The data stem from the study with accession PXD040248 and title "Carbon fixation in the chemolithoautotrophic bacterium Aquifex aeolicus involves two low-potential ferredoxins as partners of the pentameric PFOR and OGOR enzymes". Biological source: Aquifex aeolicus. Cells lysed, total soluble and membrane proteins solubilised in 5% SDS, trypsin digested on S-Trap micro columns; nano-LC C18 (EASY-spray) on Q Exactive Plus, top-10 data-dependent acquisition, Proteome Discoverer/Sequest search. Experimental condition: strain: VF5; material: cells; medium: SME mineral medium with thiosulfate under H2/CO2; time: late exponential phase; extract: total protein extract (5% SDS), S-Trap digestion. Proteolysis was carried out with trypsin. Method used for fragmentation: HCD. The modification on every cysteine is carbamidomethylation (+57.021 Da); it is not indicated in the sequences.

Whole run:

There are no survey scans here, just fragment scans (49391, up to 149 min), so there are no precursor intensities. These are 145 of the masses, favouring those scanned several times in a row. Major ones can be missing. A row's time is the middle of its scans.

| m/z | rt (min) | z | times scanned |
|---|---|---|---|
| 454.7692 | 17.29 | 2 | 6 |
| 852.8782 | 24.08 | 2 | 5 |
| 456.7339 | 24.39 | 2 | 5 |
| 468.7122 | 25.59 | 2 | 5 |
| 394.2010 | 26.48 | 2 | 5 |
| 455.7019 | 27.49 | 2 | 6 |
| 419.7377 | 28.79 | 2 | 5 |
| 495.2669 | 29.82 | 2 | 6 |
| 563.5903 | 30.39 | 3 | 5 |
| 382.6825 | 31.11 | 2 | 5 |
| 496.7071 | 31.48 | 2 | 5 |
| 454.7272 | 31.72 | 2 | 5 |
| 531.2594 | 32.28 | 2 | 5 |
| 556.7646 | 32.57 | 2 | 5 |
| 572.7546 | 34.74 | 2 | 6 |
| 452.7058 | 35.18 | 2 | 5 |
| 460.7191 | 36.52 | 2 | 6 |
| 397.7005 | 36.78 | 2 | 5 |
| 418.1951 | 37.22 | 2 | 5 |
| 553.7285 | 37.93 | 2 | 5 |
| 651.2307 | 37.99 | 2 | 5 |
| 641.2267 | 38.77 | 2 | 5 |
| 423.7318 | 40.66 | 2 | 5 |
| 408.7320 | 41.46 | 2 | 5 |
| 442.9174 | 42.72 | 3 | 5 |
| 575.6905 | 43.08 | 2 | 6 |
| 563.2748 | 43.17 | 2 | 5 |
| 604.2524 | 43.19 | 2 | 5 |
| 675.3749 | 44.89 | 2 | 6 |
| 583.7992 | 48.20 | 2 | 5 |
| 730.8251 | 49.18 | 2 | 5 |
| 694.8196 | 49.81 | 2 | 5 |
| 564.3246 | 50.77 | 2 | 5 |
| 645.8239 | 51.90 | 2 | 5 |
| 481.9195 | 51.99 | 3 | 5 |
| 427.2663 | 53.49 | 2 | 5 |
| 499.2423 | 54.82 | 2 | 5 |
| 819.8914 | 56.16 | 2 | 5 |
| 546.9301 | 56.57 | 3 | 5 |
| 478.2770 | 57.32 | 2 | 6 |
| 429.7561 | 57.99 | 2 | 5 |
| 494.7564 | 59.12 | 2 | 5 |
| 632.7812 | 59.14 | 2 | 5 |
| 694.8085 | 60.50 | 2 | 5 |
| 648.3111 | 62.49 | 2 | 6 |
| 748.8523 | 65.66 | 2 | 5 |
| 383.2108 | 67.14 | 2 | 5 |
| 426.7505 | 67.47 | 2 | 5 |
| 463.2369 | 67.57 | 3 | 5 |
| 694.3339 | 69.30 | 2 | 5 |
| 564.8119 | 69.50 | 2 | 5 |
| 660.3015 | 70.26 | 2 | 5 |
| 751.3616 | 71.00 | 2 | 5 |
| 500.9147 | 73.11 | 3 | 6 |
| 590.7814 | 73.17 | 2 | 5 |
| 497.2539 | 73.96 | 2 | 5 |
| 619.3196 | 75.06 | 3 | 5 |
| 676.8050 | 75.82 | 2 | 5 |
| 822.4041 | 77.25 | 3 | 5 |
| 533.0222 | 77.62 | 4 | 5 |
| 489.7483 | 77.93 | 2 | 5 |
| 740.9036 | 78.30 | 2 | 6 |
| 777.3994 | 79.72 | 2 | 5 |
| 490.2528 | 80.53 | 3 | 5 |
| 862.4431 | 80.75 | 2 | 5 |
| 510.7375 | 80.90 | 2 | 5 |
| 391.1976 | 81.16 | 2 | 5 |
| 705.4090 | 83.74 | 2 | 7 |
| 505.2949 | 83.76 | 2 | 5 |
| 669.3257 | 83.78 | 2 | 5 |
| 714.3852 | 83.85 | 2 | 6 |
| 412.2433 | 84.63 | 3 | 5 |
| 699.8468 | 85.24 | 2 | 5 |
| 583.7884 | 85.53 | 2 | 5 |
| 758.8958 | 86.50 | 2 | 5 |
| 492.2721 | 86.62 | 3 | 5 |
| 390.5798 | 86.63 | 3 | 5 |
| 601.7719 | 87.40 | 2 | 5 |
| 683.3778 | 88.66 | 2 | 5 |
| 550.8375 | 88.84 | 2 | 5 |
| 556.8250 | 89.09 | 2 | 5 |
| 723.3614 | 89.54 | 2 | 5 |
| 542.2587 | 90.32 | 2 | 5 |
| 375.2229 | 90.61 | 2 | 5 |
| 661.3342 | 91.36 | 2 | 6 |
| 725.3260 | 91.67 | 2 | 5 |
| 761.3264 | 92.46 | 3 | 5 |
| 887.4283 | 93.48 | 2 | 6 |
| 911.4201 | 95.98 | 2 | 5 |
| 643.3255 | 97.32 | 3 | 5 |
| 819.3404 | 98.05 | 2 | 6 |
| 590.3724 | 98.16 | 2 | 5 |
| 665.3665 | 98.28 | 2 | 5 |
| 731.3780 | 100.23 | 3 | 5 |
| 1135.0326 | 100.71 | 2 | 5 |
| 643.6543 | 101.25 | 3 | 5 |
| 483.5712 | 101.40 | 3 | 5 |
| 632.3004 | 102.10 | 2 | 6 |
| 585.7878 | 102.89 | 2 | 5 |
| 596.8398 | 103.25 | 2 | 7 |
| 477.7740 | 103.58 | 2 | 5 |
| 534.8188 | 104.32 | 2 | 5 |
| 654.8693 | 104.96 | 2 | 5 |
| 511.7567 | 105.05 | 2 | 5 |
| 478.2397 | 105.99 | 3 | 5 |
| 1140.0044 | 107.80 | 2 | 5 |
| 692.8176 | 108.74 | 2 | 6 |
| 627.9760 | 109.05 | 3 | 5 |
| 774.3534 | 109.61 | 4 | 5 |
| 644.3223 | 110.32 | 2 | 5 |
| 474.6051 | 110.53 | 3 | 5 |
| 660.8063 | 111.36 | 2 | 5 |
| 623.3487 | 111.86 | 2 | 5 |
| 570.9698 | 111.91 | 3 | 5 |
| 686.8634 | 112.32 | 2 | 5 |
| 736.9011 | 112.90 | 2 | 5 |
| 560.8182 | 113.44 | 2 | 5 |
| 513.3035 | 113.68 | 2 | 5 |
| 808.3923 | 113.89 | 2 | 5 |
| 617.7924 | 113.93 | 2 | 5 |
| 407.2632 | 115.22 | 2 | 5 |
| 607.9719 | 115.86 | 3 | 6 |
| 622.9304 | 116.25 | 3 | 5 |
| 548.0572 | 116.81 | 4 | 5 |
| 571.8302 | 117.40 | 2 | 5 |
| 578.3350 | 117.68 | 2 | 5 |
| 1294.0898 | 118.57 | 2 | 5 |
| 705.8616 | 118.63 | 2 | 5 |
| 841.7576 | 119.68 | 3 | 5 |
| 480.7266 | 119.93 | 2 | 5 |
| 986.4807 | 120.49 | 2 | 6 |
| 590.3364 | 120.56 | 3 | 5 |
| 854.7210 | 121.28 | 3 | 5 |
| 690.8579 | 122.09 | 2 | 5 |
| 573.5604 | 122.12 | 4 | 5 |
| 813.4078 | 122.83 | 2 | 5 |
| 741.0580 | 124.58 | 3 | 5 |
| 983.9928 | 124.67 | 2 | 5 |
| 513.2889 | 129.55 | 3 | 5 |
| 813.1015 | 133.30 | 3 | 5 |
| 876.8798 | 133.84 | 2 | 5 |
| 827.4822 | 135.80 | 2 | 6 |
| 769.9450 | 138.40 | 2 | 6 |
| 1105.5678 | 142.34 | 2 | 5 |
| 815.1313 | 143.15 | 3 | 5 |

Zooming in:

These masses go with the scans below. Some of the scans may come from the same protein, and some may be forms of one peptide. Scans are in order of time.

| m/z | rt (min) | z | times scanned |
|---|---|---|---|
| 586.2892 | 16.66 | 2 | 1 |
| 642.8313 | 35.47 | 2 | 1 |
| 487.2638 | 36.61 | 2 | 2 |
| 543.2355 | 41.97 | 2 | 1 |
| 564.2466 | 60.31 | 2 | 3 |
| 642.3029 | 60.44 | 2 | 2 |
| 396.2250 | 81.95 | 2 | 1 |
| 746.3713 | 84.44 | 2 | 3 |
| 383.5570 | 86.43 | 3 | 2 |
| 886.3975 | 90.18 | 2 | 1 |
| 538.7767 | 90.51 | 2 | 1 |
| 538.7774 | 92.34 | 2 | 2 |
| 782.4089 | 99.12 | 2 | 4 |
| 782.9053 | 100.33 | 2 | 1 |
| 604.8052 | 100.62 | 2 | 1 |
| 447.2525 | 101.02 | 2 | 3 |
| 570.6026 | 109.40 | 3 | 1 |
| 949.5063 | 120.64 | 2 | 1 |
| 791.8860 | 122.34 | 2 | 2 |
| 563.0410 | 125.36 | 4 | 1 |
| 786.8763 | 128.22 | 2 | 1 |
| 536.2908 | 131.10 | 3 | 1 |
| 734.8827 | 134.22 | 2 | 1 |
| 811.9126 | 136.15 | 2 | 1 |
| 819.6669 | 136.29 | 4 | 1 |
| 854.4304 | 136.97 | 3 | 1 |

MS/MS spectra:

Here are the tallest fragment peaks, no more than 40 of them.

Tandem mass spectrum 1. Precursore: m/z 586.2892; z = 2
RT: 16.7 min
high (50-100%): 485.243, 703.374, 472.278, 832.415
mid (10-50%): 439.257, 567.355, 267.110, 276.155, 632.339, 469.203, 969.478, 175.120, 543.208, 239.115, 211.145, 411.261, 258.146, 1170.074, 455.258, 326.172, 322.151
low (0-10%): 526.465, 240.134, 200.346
Rank 1: TTHEAGGITER (0.99)
Protein: Putative pterin-4-alpha-carbinolamine dehydratase (aq_049, O66462)
Peak annotations:
mz,ion
175.120,y1
239.115,int. TH
267.110,int. HE
322.151,b3-18
469.203,b4
485.243,y9^2
632.339,y6
703.374,y7
832.415,y8
969.478,y9

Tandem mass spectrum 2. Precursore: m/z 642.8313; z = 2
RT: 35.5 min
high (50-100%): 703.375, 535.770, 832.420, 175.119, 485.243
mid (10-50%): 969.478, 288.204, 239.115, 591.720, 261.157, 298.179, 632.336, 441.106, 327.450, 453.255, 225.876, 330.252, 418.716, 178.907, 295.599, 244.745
Against scan 1, this peptide measures about 113.08 Da heavier. Shared peaks include scan 1's y1, y6, y7, y8, y9 and y9^2.
Rank 1: LTTHEAGGITER (0.99)
Protein: Putative pterin-4-alpha-carbinolamine dehydratase (aq_049, O66462)
Peak annotations:
mz,ion
175.119,y1
239.115,int. TH
298.179,b3-18
485.243,y9^2
535.770,y10^2
632.336,y6
703.375,y7
832.420,y8
969.478,y9

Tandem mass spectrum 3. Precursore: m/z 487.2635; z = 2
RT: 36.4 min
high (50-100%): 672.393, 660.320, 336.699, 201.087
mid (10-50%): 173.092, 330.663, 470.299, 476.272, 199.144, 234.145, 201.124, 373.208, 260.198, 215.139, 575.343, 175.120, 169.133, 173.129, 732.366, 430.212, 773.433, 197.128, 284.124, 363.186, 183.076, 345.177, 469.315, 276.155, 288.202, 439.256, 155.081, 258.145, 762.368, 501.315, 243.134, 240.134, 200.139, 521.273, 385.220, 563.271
Rank 1: EATPVIESK (0.99)
Protein: GGDEF domain-containing protein (aq_563, O66835)
Peak annotations:
mz,ion
169.133,int. PV-28
173.092,a2
183.076,b2-18
197.128,int. PV
201.087,b2
215.139,int. IE-28
234.145,y2
243.134,int. IE
284.124,b3-18
336.699,y6^2
345.177,y3-18
363.186,y3
439.256,int. PVIE
476.272,y4
575.343,y5
672.393,y6
773.433,y7

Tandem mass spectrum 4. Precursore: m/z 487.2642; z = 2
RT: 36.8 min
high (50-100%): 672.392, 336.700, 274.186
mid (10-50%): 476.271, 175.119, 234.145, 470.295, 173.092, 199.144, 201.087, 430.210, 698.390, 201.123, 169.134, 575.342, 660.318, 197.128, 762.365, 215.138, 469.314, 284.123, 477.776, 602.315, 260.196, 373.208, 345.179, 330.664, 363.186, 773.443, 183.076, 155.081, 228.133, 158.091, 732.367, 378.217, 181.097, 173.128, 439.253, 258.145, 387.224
The same precursor as scan 3 and at about the same time. The peaks in common include that scan's b2, y2, y3, y4, y5, y6, y6^2 and y7.
Rank 1: EATPVIESK (0.99)
Protein: GGDEF domain-containing protein (aq_563, O66835)
Peak annotations:
mz,ion
169.134,int. PV-28
173.092,a2
183.076,b2-18
197.128,int. PV
201.087,b2
234.145,y2
284.123,b3-18
336.700,y6^2
345.179,y3-18
363.186,y3
378.217,y7-18^2
387.224,y7^2
439.253,int. PVIE
476.271,y4
575.342,y5
672.392,y6
773.443,y7

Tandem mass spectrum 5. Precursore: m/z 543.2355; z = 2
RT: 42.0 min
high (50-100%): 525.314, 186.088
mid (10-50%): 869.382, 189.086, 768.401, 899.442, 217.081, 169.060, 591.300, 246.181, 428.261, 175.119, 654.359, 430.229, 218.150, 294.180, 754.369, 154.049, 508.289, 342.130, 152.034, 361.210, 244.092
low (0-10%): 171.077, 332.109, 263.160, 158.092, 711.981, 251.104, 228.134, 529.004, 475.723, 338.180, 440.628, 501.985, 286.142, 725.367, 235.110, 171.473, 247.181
Rank 1: SEDYTEDVK (0.99)
Protein: Isoleucine--tRNA ligase (ileS, O66651)
Peak annotations:
mz,ion
189.086,a2
217.081,b2
246.181,y2
332.109,b3
361.210,y3
591.300,y5
754.369,y6
869.382,y7

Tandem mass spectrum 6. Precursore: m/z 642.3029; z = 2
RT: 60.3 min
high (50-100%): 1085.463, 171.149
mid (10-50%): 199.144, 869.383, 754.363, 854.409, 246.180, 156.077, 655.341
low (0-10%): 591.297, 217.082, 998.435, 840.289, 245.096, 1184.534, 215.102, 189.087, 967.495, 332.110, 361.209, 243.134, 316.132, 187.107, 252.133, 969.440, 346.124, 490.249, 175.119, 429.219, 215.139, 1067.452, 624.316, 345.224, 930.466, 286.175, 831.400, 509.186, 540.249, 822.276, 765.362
Against scan 5, this peptide measures about 198.13 Da heavier. Shared peaks include scan 5's y2, y3, y5, y6 and y7.
Rank 1: VVSEDYTEDVK (0.99)
Protein: Isoleucine--tRNA ligase (ileS, O66651)
Peak annotations:
mz,ion
171.149,a2
187.107,int. VS
189.087,int. SE-28
199.144,b2
215.102,int. DV
217.082,int. SE
246.180,y2
286.175,b3
332.110,int. SED
346.124,int. TED
361.209,y3
490.249,y4
509.186,int. EDYT
591.297,y5
754.363,y6
869.383,y7
998.435,y8
1067.452,y9-18
1085.463,y9
1184.534,y10

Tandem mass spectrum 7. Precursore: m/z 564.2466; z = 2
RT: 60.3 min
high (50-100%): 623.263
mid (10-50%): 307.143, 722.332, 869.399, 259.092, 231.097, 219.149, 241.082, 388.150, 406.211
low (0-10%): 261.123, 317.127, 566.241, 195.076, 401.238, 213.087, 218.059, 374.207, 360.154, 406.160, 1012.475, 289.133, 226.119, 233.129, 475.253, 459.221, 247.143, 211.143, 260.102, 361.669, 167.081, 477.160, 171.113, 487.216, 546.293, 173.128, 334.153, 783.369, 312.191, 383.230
Rank 1: EEFVGCVCK (0.99)
Protein: Isoleucine--tRNA ligase (ileS, O66651)
Peak annotations:
mz,ion
218.059,int. GC
219.149,int. FV-28
231.097,a2
241.082,b2-18
247.143,int. FV
259.092,b2
289.133,y2-18
307.143,y2
317.127,int. VGC
361.669,y6^2
388.150,b3-18
406.160,b3
406.211,y3
477.160,int. GCVC
487.216,b4-18
566.241,y4
623.263,y5
722.332,y6
869.399,y7

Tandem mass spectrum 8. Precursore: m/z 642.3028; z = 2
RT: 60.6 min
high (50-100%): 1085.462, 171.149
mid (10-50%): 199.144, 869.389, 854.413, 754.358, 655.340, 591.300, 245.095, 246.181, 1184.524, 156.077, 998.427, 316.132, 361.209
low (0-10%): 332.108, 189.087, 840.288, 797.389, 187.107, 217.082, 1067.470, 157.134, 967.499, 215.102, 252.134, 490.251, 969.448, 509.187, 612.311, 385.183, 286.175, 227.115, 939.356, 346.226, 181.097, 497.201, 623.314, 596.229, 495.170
Same precursor as scan 6 and at about the same time. The peaks in common include scan 6's y3, y4, y5, y6, y7, y8, y9 and y10.
Rank 1: VVSEDYTEDVK (0.99)
Protein: Isoleucine--tRNA ligase (ileS, O66651)
Peak annotations:
mz,ion
171.149,a2
187.107,int. VS
189.087,int. SE-28
199.144,b2
215.102,int. DV
217.082,int. SE
246.181,y2
286.175,b3
332.108,int. SED
361.209,y3
490.251,y4
495.170,int. SEDY
509.187,int. EDYT
591.300,y5
754.358,y6
869.389,y7
998.427,y8
1085.462,y9
1184.524,y10

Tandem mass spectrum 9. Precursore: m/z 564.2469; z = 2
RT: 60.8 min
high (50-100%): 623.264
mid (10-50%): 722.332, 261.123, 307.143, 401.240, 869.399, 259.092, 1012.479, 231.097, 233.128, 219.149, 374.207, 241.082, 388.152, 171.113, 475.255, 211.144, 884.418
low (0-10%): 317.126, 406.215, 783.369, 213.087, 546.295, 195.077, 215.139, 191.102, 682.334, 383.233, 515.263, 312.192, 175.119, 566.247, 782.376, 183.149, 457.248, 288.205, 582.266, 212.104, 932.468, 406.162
The same precursor as scan 7 and at about the same time. Shared peaks include scan 7's b2, b3, y2, y3, y4, y5, y6 and y7.
Rank 1: EEFVGCVCK (0.99)
Protein: Isoleucine--tRNA ligase (ileS, O66651)
Peak annotations:
mz,ion
231.097,a2
241.082,b2-18
259.092,b2
307.143,y2
317.126,int. VGC
388.152,b3-18
406.162,b3
406.215,y3
566.247,y4
623.264,y5
722.332,y6
869.399,y7

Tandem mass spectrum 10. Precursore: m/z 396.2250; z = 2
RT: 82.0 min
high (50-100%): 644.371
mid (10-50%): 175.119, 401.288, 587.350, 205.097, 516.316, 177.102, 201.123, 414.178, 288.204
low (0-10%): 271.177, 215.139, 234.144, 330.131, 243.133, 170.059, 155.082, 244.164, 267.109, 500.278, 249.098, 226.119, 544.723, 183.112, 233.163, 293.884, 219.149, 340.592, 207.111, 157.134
Rank 1: FGADILR (0.99)
Protein: Isoleucine--tRNA ligase (ileS, O66651)
Peak annotations:
mz,ion
175.119,y1
177.102,a2
205.097,b2
271.177,y2-17
288.204,y2
401.288,y3
516.316,y4
587.350,y5
644.371,y6

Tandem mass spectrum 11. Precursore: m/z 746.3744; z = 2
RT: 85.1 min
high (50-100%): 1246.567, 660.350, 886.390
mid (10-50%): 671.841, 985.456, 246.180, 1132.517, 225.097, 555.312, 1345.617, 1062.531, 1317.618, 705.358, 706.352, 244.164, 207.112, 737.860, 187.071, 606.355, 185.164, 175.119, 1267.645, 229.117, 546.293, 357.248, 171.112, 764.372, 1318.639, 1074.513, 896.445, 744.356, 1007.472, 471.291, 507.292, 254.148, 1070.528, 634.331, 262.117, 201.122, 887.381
Rank 1: no reliable match

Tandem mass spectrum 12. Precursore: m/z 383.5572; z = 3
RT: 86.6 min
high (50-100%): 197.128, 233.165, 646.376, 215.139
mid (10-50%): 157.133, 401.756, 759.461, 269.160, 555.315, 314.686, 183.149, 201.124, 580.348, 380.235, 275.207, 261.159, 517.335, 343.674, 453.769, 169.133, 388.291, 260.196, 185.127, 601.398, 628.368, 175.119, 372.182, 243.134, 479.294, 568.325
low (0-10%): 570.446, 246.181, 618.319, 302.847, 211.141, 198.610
Rank 1: EIFLEEIKK (0.99)
Protein: GGDEF domain-containing protein (aq_563, O66835)
Peak annotations:
mz,ion
215.139,a2
243.134,b2
275.207,y2
302.847,y7^3
314.686,y5-18^2
380.235,y6^2
388.291,y3
453.769,y7^2
517.335,y4
628.368,y5-18
646.376,y5
759.461,y6

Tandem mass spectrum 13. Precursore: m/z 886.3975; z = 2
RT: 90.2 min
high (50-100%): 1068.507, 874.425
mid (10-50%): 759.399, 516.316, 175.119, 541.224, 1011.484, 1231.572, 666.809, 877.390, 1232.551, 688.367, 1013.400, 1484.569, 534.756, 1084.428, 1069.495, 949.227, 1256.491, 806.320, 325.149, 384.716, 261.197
Rank 1: (-17.03)-QVNDTYGHDAGDEVLR (0.99)
Protein: GGDEF domain-containing protein (aq_563, O66835)
Peak annotations:
mz,ion
175.119,y1
325.149,b3
516.316,y4
534.756,y10^2
541.224,b5
666.809,y12^2
688.367,y6
759.399,y7
874.425,y8
877.390,prec-18^2
1011.484,y9
1013.400,b9
1068.507,y10
1084.428,b10
1231.572,y11
1256.491,b12
1484.569,b14

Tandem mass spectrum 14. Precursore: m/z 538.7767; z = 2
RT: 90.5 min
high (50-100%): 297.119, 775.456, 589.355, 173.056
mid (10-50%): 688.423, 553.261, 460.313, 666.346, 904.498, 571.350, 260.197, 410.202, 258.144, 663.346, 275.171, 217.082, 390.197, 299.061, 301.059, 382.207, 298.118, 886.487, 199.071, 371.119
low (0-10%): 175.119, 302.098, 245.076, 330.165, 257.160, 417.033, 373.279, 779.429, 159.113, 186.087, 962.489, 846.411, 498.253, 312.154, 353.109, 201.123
Rank 1: GDESVESLLK (0.99)
Protein: Isoleucine--tRNA ligase (ileS, O66651)
Peak annotations:
mz,ion
173.056,b2
199.071,int. ES-18
201.123,int. SL
217.082,int. ES
245.076,int. DE
260.197,y2
302.098,b3
312.154,int. ESL-18
330.165,int. ESL
371.119,b4-18
373.279,y3
460.313,y4
571.350,y5-18
589.355,y5
688.423,y6
775.456,y7
886.487,y8-18
904.498,y8

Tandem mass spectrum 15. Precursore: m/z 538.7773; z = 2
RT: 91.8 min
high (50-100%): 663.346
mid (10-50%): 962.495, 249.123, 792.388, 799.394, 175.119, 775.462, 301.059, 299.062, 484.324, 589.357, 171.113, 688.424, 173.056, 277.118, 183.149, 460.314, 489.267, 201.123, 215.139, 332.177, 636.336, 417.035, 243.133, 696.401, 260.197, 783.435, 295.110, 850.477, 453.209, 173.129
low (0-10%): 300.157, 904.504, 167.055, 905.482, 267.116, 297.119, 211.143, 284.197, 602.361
The same precursor as scan 14. Shared peaks include that scan's b2, y2, y4, y5, y6, y7 and y8.
Rank 1: GDESVESLLK (0.99)
Protein: Isoleucine--tRNA ligase (ileS, O66651)
Peak annotations:
mz,ion
173.056,b2
260.197,y2
460.314,y4
589.357,y5
688.424,y6
775.462,y7
904.504,y8
Probably co-isolated: IGIEPIYDR, charge 2, m/z 538.29; its peaks: b2 171.113, y1 175.119, b3 284.197, y3 453.209, y5 663.346, y6 792.388, y8 962.495

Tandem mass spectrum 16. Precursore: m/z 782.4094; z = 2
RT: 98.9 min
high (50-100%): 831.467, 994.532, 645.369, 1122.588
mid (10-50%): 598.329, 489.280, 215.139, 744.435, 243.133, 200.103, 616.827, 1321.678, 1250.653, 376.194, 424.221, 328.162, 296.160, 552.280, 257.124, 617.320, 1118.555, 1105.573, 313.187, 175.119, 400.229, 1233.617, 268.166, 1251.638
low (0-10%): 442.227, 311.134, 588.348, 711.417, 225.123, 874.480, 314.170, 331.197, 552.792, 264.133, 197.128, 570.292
Rank 1: ELAQQYSVGVLNSR (0.99)
Protein: CobQ/CobB/MinD/ParA nucleotide binding domain-containing protein (aq_aa35, O66424)
Peak annotations:
mz,ion
175.119,y1
200.103,int. AQ
215.139,a2
225.123,b2-18
243.133,b2
257.124,int. QQ
296.160,b3-18
313.187,int. LAQ
314.170,b3
328.162,int. AQQ
376.194,y3
424.221,b4-18
442.227,b4
489.280,y4
552.280,b5-18
552.792,y10-18^2
570.292,b5
588.348,y5
616.827,y11-18^2
617.320,y11-17^2
645.369,y6
744.435,y7
831.467,y8
994.532,y9
1105.573,y10-17
1122.588,y10
1233.617,y11-17
1250.653,y11
1321.678,y12

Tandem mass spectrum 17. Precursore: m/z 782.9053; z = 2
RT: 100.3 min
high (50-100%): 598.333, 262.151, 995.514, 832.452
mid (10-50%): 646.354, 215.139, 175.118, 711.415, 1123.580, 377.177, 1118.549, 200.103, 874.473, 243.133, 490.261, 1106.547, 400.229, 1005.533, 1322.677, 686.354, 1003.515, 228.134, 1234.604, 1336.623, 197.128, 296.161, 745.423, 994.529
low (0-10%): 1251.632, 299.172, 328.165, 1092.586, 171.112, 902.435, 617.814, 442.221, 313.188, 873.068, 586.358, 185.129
Against scan 16, this peptide measures about 0.99 Da heavier. Shared peaks include that scan's b2 and y1. Shifted by that mass: that scan's y3 to 377.177, y4 to 490.261, y6 to 646.354, y7 to 745.423, y8 to 832.452.
Rank 1: ELAQQYSVGVLN(+0.98)SR (0.99)
Protein: CobQ/CobB/MinD/ParA nucleotide binding domain-containing protein (aq_aa35, O66424)
Peak annotations:
mz,ion
175.118,y1
185.129,int. LA
200.103,int. AQ
215.139,a2
243.133,b2
262.151,y2
296.161,b3-18
313.188,int. LAQ
377.177,y3
490.261,y4
646.354,y6
745.423,y7
832.452,y8
995.514,y9
1106.547,y10-17
1123.580,y10
1234.604,y11-17
1251.632,y11
1322.677,y12

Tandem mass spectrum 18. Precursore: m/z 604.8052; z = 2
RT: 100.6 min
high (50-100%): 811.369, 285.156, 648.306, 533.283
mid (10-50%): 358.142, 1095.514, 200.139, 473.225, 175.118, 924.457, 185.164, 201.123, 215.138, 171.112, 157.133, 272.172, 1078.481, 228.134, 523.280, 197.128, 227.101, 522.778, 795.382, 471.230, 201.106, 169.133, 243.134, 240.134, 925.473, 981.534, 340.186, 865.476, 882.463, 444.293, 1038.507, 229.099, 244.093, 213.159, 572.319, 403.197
Rank 1: IGNLYDFNPR (0.99)
Protein: Isoleucine--tRNA ligase (ileS, O66651)
Peak annotations:
mz,ion
171.112,b2
175.118,y1
200.139,int. NL-28
228.134,int. NL
272.172,y2
285.156,b3
533.283,y4
648.306,y5
811.369,y6
924.457,y7
1038.507,y8
1078.481,y9-17
1095.514,y9

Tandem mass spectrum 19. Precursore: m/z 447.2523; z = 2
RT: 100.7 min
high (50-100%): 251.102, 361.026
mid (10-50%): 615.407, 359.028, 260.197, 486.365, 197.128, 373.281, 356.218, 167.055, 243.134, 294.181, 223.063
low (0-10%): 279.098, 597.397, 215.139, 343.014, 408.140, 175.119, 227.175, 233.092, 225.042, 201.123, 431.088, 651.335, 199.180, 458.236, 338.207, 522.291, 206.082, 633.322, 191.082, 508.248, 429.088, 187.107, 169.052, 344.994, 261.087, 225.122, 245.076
Rank 1: DYEILLK (0.98)
Protein: Isoleucine--tRNA ligase (ileS, O66651)
Peak annotations:
mz,ion
199.180,int. IL-28
215.139,int. EI-28
225.122,int. EI-18
227.175,int. IL
243.134,int. EI
251.102,a2
260.197,y2
261.087,b2-18
279.098,b2
338.207,int. EIL-18
356.218,int. EIL
373.281,y3
408.140,b3
486.365,y4
597.397,y5-18
615.407,y5

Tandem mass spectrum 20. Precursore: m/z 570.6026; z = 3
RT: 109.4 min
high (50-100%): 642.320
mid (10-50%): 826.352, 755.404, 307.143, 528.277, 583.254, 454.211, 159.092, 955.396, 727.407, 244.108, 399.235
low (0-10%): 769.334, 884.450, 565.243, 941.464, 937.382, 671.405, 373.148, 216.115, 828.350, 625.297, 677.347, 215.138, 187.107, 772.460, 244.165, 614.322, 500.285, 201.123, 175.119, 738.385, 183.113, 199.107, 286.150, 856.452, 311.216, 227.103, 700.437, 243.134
Rank 1: RELENLEGWEFCK (0.99)
Protein: Putative pterin-4-alpha-carbinolamine dehydratase (aq_049, O66462)
Peak annotations:
mz,ion
159.092,imm. W
215.138,int. EL-28
216.115,int. GW-28
243.134,int. EL
244.108,int. GW
286.150,b2
307.143,y2
373.148,int. EGW
399.235,b3
454.211,y3
500.285,a4
528.277,b4
565.243,y4-18
583.254,y4
614.322,a5
625.297,b5-17
642.320,b5
727.407,a6
755.404,b6
769.334,y5
826.352,y6
856.452,a7
884.450,b7
937.382,y7-18
941.464,b8
955.396,y7

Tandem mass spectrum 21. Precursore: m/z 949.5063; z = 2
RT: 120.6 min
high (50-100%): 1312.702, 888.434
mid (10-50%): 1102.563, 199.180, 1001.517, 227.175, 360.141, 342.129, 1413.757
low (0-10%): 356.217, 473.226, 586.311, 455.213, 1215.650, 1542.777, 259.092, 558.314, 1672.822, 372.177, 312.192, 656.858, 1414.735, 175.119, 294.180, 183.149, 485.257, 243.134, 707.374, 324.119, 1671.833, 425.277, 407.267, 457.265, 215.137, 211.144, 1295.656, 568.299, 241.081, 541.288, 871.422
Rank 1: IIEETPITLPNCQTIR (0.99)
Protein: GGDEF domain-containing protein (aq_563, O66835)
Peak annotations:
mz,ion
175.119,y1
183.149,int. PI-28
199.180,a2
211.144,int. PI
215.137,int. IT
227.175,b2
241.081,int. EE-18
243.134,int. IE
259.092,int. EE
294.180,int. TPI-18
312.192,int. TPI
342.129,int. EET-18
356.217,b3
360.141,int. EET
372.177,int. IEE
425.277,int. PITL
457.265,a4
473.226,int. IEET
485.257,b4
558.314,a5
568.299,b5-18
586.311,b5
656.858,y11^2
707.374,y12^2
888.434,y7
1001.517,y8
1102.563,y9
1215.650,y10
1312.702,y11
1413.757,y12
1542.777,y13
1671.833,y14
1672.822,y14 13C

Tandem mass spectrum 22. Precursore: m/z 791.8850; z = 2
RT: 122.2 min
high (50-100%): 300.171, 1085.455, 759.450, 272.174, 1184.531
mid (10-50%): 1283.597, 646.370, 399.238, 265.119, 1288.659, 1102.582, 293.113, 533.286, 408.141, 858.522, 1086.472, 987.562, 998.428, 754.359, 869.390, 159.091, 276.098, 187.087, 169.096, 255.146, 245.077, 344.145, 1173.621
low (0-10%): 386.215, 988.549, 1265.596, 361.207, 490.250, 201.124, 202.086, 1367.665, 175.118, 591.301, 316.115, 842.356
Relative to scan 6, the neutral mass is about 299.16 Da heavier. Recurring here: that scan's y3, y4, y5, y6, y7, y8, y9 and y10.
Rank 1: LWVVSEDYTEDVK (0.99)
Protein: Isoleucine--tRNA ligase (ileS, O66651)
Peak annotations:
mz,ion
159.091,imm. W
245.077,int. ED
265.119,int. YT
272.174,a2
300.171,b2
344.145,int. EDV
361.207,y3
399.238,b3
408.141,int. EDY
490.250,y4
591.301,y5
754.359,y6
869.390,y7
998.428,y8
1085.455,y9
1184.531,y10
1265.596,y11-18
1283.597,y11

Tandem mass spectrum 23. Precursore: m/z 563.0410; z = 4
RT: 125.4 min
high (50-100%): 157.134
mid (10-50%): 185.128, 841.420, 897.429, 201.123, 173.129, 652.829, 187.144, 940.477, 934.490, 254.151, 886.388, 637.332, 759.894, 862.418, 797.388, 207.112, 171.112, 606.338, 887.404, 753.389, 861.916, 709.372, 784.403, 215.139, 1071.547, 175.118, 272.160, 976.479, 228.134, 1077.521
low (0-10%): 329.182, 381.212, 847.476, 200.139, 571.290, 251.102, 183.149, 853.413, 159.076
Rank 1: AIASLAEAQWHHPDLEVSFK (0.90)
Protein: Putative pterin-4-alpha-carbinolamine dehydratase (aq_049, O66462)
Peak annotations:
mz,ion
157.134,a2
185.128,b2
254.151,int. IAS-18
272.160,int. IAS
381.212,y3
797.388,y13^2
853.413,y14-17^2
861.916,y14^2
862.418,y14^2 13C
897.429,y15^2
934.490,y8
1071.547,y9

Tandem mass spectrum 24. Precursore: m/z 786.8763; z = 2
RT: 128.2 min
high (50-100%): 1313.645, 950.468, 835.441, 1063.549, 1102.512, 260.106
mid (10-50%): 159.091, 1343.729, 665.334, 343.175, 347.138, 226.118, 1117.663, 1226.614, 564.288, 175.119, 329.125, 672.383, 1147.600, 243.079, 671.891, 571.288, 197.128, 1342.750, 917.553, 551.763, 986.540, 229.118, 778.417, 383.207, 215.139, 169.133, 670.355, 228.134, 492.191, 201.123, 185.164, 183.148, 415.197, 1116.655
Rank 1: MQSYIDGLTGAFNR (0.99)
Protein: GGDEF domain-containing protein (aq_563, O66835)
Peak annotations:
mz,ion
175.119,y1
197.128,int. LT-18
201.123,int. ID-28
215.139,int. LT
229.118,int. ID
243.079,b2-17
260.106,b2
329.125,b3-18
347.138,b3
492.191,b4-18
564.288,y5
665.334,y6
778.417,y7
835.441,y8
950.468,y9
1063.549,y10
1226.614,y11
1313.645,y12

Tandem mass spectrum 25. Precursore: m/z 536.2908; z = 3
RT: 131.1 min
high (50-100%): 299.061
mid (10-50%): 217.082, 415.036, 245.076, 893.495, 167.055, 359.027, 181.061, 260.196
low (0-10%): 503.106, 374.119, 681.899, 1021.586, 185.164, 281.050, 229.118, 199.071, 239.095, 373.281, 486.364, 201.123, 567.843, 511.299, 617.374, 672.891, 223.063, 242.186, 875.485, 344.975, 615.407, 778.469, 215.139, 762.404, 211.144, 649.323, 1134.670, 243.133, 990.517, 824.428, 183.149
Compared with scan 19, the neutral mass is about 713.36 Da heavier. Shared peaks include scan 19's y2, y3, y4 and y5.
Rank 1: DEEVLKDYEILLK (0.99)
Protein: Isoleucine--tRNA ligase (ileS, O66651)
Peak annotations:
mz,ion
217.082,a2
242.186,y2-18
245.076,b2
260.196,y2
373.281,y3
374.119,b3
486.364,y4
511.299,y8^2
567.843,y9^2
615.407,y5
617.374,y10^2
672.891,y11-18^2
681.899,y11^2
778.469,y6
875.485,y7-18
893.495,y7
1021.586,y8
1134.670,y9

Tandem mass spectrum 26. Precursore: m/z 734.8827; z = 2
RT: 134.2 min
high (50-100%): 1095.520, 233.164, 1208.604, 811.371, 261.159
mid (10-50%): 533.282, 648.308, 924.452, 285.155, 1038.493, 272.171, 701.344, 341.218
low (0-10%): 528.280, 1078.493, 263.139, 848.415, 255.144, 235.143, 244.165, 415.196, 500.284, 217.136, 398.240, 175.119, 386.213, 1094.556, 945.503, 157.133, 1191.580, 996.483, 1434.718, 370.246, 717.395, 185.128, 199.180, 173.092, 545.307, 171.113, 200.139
Compared with scan 18, this peptide measures about 260.15 Da heavier. The peaks in common include that scan's y1, y2, y4, y5, y6, y7, y8 and y9. Shifted by that mass: that scan's b3 to 545.307 (b5 here).
Rank 1: FIIGNLYDFNPR (0.99)
Protein: Isoleucine--tRNA ligase (ileS, O66651)
Peak annotations:
mz,ion
171.113,int. IG
175.119,y1
233.164,a2
255.144,y2-17
261.159,b2
272.171,y2
285.155,int. IGN
386.213,y3
398.240,int. IIGN
528.280,b5-17
533.282,y4
545.307,b5
648.308,y5
811.371,y6
924.452,y7
1038.493,y8
1078.493,y9-17
1095.520,y9
1191.580,y10-17
1208.604,y10

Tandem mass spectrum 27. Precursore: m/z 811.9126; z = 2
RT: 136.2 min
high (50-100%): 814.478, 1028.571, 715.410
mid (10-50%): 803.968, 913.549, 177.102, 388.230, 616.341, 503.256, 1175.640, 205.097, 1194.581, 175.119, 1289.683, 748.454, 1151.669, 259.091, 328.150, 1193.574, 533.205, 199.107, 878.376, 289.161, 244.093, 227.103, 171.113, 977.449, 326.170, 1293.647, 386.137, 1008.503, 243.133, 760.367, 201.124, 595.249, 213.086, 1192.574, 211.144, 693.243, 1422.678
Rank 1: GFENFDVVVIDVGGR (0.99)
Protein: CobQ/CobB/MinD/ParA nucleotide binding domain-containing protein (aq_aa35, O66424)
Peak annotations:
mz,ion
175.119,y1
177.102,a2
205.097,b2
244.093,int. EN
289.161,y3
388.230,y4
503.256,y5
595.249,b5
616.341,y6
715.410,y7
814.478,y8
913.549,y9
1028.571,y10
1175.640,y11
1289.683,y12

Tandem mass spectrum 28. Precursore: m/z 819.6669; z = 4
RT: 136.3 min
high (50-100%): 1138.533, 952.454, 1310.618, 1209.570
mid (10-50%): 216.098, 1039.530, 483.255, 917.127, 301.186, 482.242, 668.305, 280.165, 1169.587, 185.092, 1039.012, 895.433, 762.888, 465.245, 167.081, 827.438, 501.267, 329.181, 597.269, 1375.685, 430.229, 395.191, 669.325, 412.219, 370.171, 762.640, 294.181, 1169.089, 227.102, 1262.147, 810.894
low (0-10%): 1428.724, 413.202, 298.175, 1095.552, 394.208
Rank 1: LDPSLPESVFLYEMPKPDENLKDEEVLK with an M+1 precursor (0.90)
Protein: Isoleucine--tRNA ligase (ileS, O66651)
Peak annotations:
mz,ion
298.175,a3
395.191,b4-18
413.202,b4
827.438,y14^2
917.127,y23^3
1039.012,y17^2
1095.552,y18^2
1169.089,y19^2
1169.587,y19^2 13C
1262.147,y21^2
1428.724,y12

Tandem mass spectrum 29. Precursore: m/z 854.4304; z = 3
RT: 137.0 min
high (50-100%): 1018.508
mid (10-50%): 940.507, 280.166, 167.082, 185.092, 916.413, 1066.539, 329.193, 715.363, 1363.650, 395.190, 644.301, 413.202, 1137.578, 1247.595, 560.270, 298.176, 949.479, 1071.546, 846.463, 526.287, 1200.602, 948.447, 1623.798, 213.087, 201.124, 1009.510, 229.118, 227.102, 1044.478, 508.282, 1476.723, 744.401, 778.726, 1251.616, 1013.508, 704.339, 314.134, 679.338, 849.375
Rank 1: LDPSLPESVFLYEMPKPDENLK (0.90)
Protein: Isoleucine--tRNA ligase (ileS, O66651)
Peak annotations:
mz,ion
167.082,int. PS-18
185.092,int. PS
201.124,a2
213.087,int. DP
227.102,int. PE
229.118,b2
298.176,a3
314.134,int. PES
395.190,b4-18
413.202,b4
508.282,b5-18
526.287,b5
560.270,int. PESVF
715.363,y6
940.507,y8
1009.510,y17-18^2
1018.508,y17^2
1066.539,y18-17^2
1071.546,y9
1200.602,y10
1363.650,y11
1476.723,y12
1623.798,y13

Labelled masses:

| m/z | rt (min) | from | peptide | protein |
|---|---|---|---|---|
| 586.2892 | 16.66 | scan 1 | TTHEAGGITER | aq_049 |
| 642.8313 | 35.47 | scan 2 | LTTHEAGGITER | aq_049 |
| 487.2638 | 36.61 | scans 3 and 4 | EATPVIESK | GGDEF domain-containing protein (O66835) |
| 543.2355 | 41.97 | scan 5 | SEDYTEDVK | ileS |
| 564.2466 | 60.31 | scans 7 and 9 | EEFVGCVCK | ileS |
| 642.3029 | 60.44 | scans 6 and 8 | VVSEDYTEDVK | ileS |
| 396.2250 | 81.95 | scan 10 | FGADILR | ileS |
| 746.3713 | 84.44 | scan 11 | unknown | - |
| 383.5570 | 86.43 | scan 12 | EIFLEEIKK | GGDEF domain-containing protein (O66835) |
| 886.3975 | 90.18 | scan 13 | (-17.03)-QVNDTYGHDAGDEVLR | GGDEF domain-containing protein (O66835) |
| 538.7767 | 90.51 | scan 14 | GDESVESLLK | ileS |
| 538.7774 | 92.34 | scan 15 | GDESVESLLK | ileS |
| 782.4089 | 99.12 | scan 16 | ELAQQYSVGVLNSR | CobQ/CobB/MinD/ParA nucleotide binding domain-containing protein (O66424) |
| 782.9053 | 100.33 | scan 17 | ELAQQYSVGVLN(+0.98)SR | CobQ/CobB/MinD/ParA nucleotide binding domain-containing protein (O66424) |
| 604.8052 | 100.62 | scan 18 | IGNLYDFNPR | ileS |
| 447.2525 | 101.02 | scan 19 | DYEILLK | ileS |
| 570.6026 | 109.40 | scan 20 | RELENLEGWEFCK | aq_049 |
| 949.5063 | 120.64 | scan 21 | IIEETPITLPNCQTIR | GGDEF domain-containing protein (O66835) |
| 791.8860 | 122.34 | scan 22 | LWVVSEDYTEDVK | ileS |
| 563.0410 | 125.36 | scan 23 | AIASLAEAQWHHPDLEVSFK | aq_049 |
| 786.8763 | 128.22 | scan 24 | MQSYIDGLTGAFNR | GGDEF domain-containing protein (O66835) |
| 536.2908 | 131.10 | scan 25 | DEEVLKDYEILLK | ileS |
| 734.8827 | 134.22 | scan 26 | FIIGNLYDFNPR | ileS |
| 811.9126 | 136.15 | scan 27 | GFENFDVVVIDVGGR | CobQ/CobB/MinD/ParA nucleotide binding domain-containing protein (O66424) |
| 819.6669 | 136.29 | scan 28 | LDPSLPESVFLYEMPKPDENLKDEEVLK with an M+1 precursor | ileS |
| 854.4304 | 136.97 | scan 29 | LDPSLPESVFLYEMPKPDENLK | ileS |

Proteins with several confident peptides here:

- Scans 1, 2, 20 and 23: 4 peptides of Putative pterin-4-alpha-carbinolamine dehydratase (aq_049, O66462). These scans cover residues 12-24, 45-64 and 70-81 of its 99 residues.
- Scans 3, 4, 12, 13, 21 and 24: 5 peptides of GGDEF domain-containing protein (aq_563, O66835). These scans cover residues 64-72, 427-435, 443-456, 489-504 and 550-565 of its 618 residues.
- Scans 5, 6, 7, 8, 9, 10, 14, 15, 18, 19, 22, 25, 26, 28 and 29: 12 peptides of Isoleucine--tRNA ligase (ileS, O66651). These scans cover residues 642-661, 683-694, 803-837, 868-877 and 931-939 of its 956 residues.
- Scans 16, 17 and 27: 2 peptides of CobQ/CobB/MinD/ParA nucleotide binding domain-containing protein (aq_aa35, O66424). These scans cover residues 72-86 and 157-170 of its 213 residues.